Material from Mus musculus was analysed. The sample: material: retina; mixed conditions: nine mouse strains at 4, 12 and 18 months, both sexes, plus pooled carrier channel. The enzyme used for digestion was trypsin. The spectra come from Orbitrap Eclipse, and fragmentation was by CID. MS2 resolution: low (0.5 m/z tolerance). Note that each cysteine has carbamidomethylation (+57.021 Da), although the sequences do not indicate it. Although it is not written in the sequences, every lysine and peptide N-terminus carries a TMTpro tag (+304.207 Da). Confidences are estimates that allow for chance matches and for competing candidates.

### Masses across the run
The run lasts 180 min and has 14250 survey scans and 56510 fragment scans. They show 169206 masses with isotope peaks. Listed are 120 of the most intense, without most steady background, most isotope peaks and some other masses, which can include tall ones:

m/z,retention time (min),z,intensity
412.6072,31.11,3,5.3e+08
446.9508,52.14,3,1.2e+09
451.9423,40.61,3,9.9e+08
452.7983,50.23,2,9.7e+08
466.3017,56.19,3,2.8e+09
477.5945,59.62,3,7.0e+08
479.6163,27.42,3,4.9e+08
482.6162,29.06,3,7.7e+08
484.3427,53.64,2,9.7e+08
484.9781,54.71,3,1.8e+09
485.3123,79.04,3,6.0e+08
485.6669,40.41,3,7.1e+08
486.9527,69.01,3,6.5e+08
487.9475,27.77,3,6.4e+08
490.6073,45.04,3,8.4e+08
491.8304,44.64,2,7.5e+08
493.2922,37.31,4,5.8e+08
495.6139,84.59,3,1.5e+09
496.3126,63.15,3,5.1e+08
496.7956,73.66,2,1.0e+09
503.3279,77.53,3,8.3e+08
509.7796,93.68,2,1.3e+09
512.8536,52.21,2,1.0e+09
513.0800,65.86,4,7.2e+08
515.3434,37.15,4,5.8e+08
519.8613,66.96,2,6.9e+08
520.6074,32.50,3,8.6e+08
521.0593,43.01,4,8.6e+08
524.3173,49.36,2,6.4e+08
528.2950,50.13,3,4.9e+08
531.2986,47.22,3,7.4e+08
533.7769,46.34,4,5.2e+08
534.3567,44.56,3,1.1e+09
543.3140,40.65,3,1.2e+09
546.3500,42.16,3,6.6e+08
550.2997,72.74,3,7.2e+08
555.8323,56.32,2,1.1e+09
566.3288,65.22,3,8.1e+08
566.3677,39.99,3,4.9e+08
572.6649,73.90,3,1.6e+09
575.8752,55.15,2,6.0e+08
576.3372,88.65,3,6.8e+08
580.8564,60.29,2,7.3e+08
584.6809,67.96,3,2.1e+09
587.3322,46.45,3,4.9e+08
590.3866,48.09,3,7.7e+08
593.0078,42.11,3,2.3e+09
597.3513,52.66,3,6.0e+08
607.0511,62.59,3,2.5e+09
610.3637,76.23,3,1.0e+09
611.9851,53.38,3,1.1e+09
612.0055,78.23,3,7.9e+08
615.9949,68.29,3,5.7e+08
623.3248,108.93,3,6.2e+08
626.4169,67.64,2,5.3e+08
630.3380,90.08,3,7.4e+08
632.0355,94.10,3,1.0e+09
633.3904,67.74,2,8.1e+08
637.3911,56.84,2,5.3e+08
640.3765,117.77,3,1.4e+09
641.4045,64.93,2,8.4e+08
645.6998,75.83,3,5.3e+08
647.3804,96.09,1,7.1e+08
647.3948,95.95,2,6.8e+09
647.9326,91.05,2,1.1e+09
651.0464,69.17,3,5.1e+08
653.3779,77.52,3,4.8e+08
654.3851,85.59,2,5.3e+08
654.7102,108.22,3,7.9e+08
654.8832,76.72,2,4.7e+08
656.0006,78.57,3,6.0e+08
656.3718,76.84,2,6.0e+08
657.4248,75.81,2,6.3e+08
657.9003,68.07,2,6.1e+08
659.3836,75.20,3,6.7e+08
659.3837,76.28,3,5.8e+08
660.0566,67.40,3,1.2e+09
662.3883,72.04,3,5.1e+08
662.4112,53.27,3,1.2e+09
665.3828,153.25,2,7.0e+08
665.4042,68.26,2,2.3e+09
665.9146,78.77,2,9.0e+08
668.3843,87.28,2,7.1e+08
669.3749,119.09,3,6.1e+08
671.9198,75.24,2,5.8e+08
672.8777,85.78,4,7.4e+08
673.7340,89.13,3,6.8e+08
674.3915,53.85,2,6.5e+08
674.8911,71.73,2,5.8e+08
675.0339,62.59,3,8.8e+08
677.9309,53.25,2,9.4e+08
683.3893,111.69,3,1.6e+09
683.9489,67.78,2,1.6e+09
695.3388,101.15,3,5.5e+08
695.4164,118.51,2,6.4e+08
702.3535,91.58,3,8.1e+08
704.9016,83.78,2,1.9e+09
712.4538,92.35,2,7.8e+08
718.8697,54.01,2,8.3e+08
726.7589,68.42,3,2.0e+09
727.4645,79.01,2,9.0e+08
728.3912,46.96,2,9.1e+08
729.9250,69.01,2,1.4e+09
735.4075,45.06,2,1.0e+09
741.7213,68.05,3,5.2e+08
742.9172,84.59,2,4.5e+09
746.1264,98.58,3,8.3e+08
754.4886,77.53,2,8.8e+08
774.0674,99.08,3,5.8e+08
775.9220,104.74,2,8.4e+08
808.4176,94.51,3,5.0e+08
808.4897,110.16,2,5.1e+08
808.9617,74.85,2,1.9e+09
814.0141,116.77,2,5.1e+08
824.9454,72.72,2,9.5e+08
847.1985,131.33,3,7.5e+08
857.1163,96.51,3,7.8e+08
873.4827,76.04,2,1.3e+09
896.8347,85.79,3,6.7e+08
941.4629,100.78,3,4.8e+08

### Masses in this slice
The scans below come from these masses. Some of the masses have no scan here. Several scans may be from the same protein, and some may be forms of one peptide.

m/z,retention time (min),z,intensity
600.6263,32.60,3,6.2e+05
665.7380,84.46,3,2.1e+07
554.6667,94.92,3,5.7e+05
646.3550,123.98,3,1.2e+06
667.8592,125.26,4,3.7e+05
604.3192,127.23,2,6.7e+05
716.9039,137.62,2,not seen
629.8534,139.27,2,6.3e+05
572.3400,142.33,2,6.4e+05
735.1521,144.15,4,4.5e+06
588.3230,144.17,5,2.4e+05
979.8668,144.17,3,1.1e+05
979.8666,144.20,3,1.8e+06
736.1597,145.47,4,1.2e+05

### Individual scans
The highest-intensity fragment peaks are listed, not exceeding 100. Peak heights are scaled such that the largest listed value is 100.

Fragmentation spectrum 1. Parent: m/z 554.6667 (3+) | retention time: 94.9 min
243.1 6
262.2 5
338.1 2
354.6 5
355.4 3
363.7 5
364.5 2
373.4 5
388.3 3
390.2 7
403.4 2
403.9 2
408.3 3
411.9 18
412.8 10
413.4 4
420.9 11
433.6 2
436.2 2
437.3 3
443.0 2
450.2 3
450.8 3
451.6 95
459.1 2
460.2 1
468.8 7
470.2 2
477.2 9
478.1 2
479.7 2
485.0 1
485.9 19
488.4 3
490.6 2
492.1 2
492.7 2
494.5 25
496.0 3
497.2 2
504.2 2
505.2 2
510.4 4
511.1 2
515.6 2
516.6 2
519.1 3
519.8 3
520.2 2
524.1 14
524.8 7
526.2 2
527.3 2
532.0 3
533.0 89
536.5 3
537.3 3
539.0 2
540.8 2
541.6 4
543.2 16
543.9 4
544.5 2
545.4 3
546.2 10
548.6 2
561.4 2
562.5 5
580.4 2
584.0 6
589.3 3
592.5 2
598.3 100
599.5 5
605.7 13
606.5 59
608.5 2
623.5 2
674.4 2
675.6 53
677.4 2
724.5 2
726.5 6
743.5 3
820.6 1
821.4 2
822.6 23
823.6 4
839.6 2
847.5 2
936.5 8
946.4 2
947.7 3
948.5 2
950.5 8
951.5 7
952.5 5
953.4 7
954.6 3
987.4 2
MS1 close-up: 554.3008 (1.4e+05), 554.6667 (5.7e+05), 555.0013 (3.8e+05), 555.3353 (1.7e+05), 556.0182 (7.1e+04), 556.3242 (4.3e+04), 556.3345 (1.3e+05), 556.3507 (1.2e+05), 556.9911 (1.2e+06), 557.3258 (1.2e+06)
Assignments:
| m/z | ion |
|---|---|
| 451.6 | y1 |
| 598.3 | y2 |
| 726.5 | y3 |
| 839.6 | y4 |
| 477.2 | y5 2+ |
| 936.5 | b5 |
| 533.0 | b6 2+ |
| 606.5 | b7 2+ |
| 524.1 | b6-H2O 2+ |
| 599.5 | y2 M+1 |
Call: YELLLQM[Oxidation]K 90%
Protein: Vacuolar protein sorting-associated protein 37A (Vps37a, Q8CHS8)

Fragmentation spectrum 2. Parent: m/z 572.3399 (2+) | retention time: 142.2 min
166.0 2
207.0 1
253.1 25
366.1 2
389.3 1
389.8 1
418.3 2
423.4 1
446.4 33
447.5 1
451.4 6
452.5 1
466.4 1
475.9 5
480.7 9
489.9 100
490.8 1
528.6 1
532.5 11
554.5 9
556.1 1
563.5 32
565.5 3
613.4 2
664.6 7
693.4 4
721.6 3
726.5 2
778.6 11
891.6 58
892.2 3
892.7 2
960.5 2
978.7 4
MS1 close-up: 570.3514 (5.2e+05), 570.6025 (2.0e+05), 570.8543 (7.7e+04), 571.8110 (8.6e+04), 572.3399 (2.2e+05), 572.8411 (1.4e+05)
Assignments:
| m/z | ion |
|---|---|
| 253.1 | y2 |
| 418.3 | b1 |
| 565.5 | b2 |
| 664.6 | b3 |
| 721.6 | b4 |
| 778.6 | b5 |
| 891.6 | b6 |
| 978.7 | b7 |
| 563.5 | precursor-H2O 2+ |
Call: LFVGGLSF 99%
Protein: Cold-inducible RNA-binding protein (Cirbp, P60824)

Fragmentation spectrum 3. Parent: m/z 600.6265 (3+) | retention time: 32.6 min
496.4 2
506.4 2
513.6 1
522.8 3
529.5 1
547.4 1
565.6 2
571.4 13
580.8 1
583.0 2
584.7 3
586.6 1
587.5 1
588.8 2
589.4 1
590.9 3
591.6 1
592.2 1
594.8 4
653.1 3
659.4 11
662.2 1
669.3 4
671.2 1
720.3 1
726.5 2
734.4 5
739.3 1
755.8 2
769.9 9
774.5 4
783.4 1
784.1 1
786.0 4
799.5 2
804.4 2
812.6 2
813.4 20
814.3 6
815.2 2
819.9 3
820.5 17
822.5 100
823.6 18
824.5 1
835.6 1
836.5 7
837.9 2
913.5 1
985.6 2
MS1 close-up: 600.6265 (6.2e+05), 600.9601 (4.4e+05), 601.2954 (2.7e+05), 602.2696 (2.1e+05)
Assignments:
| m/z | ion |
|---|---|
| 496.4 | y4 |
| 659.4 | y5 |
| 774.5 | y6 |
| 506.4 | b3 |
| 669.3 | b4 |
| 726.5 | b5 |
| 571.4 | b9 2+ |
| 653.1 | b10 2+ |
| 734.4 | b11 2+ |
| 769.9 | b12 2+ |
| 813.4 | b13 2+ |
Call: SGGYGGSRDYYASR 99%
Protein: Cold-inducible RNA-binding protein (Cirbp, P60824)

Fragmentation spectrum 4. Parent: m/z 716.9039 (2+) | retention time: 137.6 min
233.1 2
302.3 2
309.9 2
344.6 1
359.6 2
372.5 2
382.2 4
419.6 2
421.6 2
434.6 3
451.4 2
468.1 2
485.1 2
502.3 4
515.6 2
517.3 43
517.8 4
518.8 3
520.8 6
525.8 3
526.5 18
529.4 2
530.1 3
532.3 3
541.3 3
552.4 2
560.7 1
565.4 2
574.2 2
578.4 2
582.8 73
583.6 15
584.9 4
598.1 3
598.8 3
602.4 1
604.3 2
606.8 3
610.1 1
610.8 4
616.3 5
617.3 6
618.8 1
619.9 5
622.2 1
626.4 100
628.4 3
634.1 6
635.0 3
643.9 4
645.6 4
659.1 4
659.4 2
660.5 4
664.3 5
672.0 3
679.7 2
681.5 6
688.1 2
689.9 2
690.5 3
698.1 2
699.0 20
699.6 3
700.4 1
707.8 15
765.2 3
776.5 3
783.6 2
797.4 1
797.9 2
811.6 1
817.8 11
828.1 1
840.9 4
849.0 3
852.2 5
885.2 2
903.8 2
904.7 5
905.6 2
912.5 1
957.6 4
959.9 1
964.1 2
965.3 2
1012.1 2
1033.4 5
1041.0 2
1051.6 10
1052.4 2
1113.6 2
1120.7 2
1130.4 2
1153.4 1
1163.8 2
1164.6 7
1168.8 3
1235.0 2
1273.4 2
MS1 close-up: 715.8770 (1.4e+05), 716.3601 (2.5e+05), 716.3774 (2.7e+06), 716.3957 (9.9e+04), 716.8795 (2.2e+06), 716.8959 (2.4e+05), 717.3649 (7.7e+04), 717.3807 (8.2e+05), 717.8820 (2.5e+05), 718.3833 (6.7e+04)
Assignments:
| m/z | ion |
|---|---|
| 382.2 | y3 |
| 529.4 | y4 |
| 616.3 | y5 |
| 817.8 | b5 |
| 904.7 | b6 |
| 1051.6 | b7 |
| 1164.6 | b8 |
| 690.5 | a4 |
| 707.8 | precursor-H2O 2+ |
| 905.6 | b6 M+1 |
Call: NSLVVSFLSY 85% / other 15%
Protein: DNA (cytosine-5)-methyltransferase 1 (Dnmt1, P13864)

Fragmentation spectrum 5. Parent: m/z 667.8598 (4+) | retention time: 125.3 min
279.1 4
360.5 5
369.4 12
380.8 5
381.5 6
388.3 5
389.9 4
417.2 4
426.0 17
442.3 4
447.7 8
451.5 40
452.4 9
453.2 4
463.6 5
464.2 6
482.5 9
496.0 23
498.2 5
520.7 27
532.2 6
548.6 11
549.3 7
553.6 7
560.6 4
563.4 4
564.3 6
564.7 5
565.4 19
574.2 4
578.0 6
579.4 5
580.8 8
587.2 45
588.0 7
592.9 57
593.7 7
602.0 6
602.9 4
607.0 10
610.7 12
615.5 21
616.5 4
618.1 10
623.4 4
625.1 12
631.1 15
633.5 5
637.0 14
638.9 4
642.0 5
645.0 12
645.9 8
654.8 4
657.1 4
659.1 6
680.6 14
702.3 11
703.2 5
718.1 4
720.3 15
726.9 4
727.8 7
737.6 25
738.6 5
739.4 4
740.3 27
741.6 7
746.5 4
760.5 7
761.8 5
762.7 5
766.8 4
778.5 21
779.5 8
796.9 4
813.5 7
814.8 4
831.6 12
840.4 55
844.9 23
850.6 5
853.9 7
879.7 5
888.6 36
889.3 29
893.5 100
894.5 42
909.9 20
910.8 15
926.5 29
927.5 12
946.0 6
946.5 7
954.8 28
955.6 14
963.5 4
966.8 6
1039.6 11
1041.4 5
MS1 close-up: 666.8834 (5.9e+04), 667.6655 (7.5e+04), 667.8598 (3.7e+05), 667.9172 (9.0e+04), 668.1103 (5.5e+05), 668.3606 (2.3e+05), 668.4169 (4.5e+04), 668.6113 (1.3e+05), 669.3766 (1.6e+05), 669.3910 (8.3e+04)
Assignments:
| m/z | ion |
|---|---|
| 451.5 | y1 |
| 565.4 | y2 |
| 680.6 | y3 |
| 369.4 | y4 2+ |
| 850.6 | y5 |
| 426.0 | y5 2+ |
| 482.5 | y6 2+ |
| 840.4 | y12 2+ |
| 888.6 | y13 2+ |
| 615.5 | b2 |
| 778.5 | b3 |
| 893.5 | b4 |
| 909.9 | b12 2+ |
| 737.6 | y4 or b9-H2O 2+ |
| 616.5 | b2 M+1 |
| 779.5 | b3 M+1 |
| 894.5 | b4 M+1 |
Call: FYYDPPEFQTIIIGDNK 99%
Protein: Histone PARylation factor 1 (Hpf1, Q8CFE2)

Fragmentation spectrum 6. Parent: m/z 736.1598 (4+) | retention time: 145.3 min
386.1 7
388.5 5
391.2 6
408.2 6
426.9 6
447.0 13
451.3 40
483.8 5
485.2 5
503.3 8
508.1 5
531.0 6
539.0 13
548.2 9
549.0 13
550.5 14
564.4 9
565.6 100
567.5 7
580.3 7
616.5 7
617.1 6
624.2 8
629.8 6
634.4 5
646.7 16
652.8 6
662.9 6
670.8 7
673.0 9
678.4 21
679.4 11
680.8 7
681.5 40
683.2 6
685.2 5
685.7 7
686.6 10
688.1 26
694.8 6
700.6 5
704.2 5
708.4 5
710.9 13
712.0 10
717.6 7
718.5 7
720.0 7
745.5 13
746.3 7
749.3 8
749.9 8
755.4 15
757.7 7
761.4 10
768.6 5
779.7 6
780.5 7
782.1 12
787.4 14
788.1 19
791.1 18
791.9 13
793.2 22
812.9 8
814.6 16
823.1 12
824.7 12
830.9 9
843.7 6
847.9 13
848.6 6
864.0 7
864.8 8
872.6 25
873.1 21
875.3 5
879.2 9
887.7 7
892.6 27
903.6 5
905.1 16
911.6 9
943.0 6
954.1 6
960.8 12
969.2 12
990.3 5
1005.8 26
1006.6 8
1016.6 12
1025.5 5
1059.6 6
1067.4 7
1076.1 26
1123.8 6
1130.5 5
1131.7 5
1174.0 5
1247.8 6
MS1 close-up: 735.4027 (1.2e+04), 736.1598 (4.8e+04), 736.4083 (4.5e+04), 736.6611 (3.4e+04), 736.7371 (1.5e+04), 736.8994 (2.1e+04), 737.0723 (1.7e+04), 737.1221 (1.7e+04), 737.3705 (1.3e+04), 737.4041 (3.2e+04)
Assignments:
| m/z | ion |
|---|---|
| 451.3 | y1 |
| 565.6 | y2 |
| 678.4 | y3 |
| 791.1 | y11 2+ |
| 847.9 | y12 2+ |
| 905.1 | y13 2+ |
| 969.2 | y14 2+ |
| 616.5 | b3 |
| 745.5 | b4 |
| 892.6 | b5 |
| 1005.8 | b6 |
| 1247.8 | b8 |
| 681.5 | b9 2+ |
| 787.4 | b11 2+ |
| 823.1 | b12 2+ |
| 872.6 | b13 2+ |
| 1076.1 | b16 2+ |
| 679.4 | y3 M+1 |
| 1006.6 | b6 M+1 |
Call: IVVEFLQNNPDAVYEDLINK 99%
Protein: DNA (cytosine-5)-methyltransferase 1 (Dnmt1, P13864)

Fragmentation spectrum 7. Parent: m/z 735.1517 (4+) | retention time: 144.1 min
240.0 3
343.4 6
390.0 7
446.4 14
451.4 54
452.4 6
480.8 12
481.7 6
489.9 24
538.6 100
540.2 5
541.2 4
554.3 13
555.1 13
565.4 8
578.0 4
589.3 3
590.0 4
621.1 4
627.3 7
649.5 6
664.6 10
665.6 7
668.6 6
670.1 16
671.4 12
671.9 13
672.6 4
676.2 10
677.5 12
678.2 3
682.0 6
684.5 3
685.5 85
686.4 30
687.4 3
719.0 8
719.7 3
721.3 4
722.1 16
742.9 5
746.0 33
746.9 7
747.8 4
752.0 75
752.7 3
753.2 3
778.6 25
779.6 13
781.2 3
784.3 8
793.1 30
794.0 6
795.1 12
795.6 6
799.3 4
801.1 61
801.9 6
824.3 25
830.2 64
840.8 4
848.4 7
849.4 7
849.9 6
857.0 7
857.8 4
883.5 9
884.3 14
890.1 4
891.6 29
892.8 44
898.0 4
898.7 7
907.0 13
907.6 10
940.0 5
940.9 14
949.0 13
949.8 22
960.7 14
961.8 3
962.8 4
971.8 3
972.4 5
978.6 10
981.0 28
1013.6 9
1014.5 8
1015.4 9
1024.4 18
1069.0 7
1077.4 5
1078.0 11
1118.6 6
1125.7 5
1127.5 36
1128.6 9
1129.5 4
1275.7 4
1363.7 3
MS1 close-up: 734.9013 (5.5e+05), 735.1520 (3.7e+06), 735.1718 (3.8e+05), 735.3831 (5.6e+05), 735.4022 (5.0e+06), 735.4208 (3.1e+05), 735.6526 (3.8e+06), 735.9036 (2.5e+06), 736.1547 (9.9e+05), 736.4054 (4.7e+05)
Compared with scan 2, the neutral mass is about 1793.91 Da heavier. Shared peaks include scan 2's b2, b3, b5, b6 and b7.
Assignments:
| m/z | ion |
|---|---|
| 451.4 | y1 |
| 538.6 | y2 |
| 685.5 | y3 |
| 677.5 | y9 2+ |
| 907.0 | y13 2+ |
| 1024.4 | y15 2+ |
| 565.4 | b2 |
| 664.6 | b3 |
| 778.6 | b5 |
| 891.6 | b6 |
| 978.6 | b7 |
| 489.9 | b7 2+ |
| 1125.7 | b8 |
| 671.4 | b10 2+ |
| 793.1 | b12 2+ |
| 857.0 | b13 2+ |
| 892.8 | b14 2+ |
| 949.0 | b15 2+ |
| 1013.6 | b16 2+ |
| 1078.0 | b17 2+ |
| 1127.5 | b18 2+ |
| 960.7 | b7-H2O |
| 883.5 | b14-H2O 2+ |
| 452.4 | y1 M+1 |
| 686.4 | y3 M+1 |
| 779.6 | b5 M+1 |
| 961.8 | b7-H2O M+1 |
Call: LFVGGLSFDTNEQALEQVFSK 99%
Protein: Cold-inducible RNA-binding protein (Cirbp, P60824)

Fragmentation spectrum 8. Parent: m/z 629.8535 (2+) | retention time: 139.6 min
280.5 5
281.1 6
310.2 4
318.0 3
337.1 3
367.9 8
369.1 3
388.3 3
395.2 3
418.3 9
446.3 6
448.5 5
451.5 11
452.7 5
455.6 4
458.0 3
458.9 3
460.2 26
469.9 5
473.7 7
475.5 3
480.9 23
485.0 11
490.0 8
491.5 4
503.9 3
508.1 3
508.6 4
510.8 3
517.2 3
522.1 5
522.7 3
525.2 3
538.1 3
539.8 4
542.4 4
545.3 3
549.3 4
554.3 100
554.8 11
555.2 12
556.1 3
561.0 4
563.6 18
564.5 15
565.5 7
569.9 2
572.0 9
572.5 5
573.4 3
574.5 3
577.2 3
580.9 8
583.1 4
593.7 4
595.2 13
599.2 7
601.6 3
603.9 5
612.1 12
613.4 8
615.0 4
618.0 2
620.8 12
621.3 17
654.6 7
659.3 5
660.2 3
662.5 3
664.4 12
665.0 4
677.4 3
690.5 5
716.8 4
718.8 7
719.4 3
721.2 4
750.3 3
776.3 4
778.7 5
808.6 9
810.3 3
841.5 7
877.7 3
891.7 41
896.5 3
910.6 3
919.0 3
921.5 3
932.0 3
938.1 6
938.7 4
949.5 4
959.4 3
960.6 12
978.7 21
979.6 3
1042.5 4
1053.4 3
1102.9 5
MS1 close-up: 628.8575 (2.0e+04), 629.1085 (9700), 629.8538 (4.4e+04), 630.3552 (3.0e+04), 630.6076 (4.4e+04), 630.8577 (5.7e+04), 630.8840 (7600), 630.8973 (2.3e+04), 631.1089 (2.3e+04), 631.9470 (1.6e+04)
Compared with scan 2, this peptide measures about 115.03 Da heavier. Recurring here: scan 2's b1, b3, b6 and b7.
Assignments:
| m/z | ion |
|---|---|
| 281.1 | y2 |
| 595.2 | y6 |
| 841.5 | y8 |
| 418.3 | b1 |
| 664.4 | b3 |
| 891.7 | b6 |
| 978.7 | b7 |
| 960.6 | b7-H2O |
| 620.8 | precursor-H2O 2+ |
| 979.6 | b7 M+1 |
Call: LFVGGLSFD 99%
Protein: Cold-inducible RNA-binding protein (Cirbp, P60824)

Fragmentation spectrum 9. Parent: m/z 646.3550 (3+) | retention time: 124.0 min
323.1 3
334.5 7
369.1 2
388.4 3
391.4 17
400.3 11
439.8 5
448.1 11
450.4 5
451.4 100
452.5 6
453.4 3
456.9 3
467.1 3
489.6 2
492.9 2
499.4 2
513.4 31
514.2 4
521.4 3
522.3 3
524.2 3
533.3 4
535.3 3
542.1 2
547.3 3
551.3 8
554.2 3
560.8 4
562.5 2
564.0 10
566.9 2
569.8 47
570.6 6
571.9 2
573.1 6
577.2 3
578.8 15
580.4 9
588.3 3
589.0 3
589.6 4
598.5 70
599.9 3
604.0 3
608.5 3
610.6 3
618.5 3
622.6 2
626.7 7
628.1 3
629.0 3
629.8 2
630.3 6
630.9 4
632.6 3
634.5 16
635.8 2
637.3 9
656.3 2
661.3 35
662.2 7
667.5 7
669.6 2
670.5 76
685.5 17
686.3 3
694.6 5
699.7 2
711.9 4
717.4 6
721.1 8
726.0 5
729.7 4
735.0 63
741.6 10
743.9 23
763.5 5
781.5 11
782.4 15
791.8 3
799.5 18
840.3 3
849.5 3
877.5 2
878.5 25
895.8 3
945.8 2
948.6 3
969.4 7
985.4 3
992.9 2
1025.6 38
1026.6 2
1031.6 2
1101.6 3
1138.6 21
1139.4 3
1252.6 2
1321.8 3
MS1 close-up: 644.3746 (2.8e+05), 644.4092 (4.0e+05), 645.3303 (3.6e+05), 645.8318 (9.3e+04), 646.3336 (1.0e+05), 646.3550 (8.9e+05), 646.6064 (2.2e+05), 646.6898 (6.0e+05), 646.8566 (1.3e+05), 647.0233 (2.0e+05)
Assignments:
| m/z | ion |
|---|---|
| 451.4 | y1 |
| 598.5 | y2 |
| 685.5 | y3 |
| 799.5 | y4 |
| 400.3 | y4 2+ |
| 456.9 | y5 2+ |
| 535.3 | b2 |
| 763.5 | b4 |
| 878.5 | b5 |
| 1025.6 | b6 |
| 513.4 | b6 2+ |
| 1138.6 | b7 |
| 569.8 | b7 2+ |
| 670.5 | b9 2+ |
| 743.9 | b10 2+ |
| 580.4 | y2-H2O |
| 667.5 | y3-H2O |
| 781.5 | y4-H2O |
| 448.1 | y5-H2O 2+ |
| 661.3 | b9-H2O 2+ |
| 735.0 | b10-H2O 2+ |
| 452.5 | y1 M+1 |
| 1026.6 | b6 M+1 |
Call: TEIDDFLNSFK 99%
Protein: Vacuolar protein sorting-associated protein 37A (Vps37a, Q8CHS8)

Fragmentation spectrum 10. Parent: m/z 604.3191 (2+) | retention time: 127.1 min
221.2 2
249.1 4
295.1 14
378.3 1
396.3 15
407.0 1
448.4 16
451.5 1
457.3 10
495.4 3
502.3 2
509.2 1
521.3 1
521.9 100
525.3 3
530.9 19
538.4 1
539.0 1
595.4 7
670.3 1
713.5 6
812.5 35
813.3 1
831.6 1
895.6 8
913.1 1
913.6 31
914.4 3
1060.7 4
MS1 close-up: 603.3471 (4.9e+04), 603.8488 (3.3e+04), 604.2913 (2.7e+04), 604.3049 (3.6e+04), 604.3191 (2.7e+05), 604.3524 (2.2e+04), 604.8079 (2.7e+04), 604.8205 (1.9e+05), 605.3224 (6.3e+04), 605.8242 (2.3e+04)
Assignments:
| m/z | ion |
|---|---|
| 295.1 | y2 |
| 396.3 | y3 |
| 495.4 | y4 |
| 713.5 | b4 |
| 812.5 | b5 |
| 913.6 | b6 |
| 1060.7 | b7 |
| 895.6 | b6-H2O |
| 595.4 | precursor-H2O 2+ |
| 813.3 | b5 M+1 |
Call: GFGFVTFE 99%
Protein: Cold-inducible RNA-binding protein (Cirbp, P60824) (or a close relative)

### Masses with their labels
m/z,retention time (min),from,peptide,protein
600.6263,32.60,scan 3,SGGYGGSRDYYASR,Cirbp
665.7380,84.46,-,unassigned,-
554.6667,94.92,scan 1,YELLLQM[Oxidation]K,Vps37a
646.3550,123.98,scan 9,TEIDDFLNSFK,Vps37a
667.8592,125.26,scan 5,FYYDPPEFQTIIIGDNK,Hpf1
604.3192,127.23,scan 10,GFGFVTFE,Cirbp (or a close relative)
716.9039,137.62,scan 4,NSLVVSFLSY,Dnmt1
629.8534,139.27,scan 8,LFVGGLSFD,Cirbp
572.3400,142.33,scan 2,LFVGGLSF,Cirbp
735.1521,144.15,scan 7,LFVGGLSFDTNEQALEQVFSK,Cirbp
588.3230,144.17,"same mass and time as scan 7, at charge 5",LFVGGLSFDTNEQALEQVFSK,Cirbp
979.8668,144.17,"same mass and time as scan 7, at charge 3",LFVGGLSFDTNEQALEQVFSK,Cirbp
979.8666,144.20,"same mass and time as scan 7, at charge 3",LFVGGLSFDTNEQALEQVFSK,Cirbp
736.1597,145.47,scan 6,IVVEFLQNNPDAVYEDLINK,Dnmt1

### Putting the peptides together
- Scans 1 and 9: 2 peptides of Vacuolar protein sorting-associated protein 37A (Vps37a, Q8CHS8). These scans cover residues 301-308 and 357-367 of its 397 residues.
- Scans 2, 3, 7, 8 and 10: 5 peptides of Cold-inducible RNA-binding protein (Cirbp, P60824). These scans cover residues 8-28, 48-55 and 132-145 of its 172 residues. 1 of the peptides could also come from a close relative.
- Scans 4 and 6: 2 peptides of DNA (cytosine-5)-methyltransferase 1 (Dnmt1, P13864). These scans cover residues 517-536 and 1248-1257 of its 1620 residues.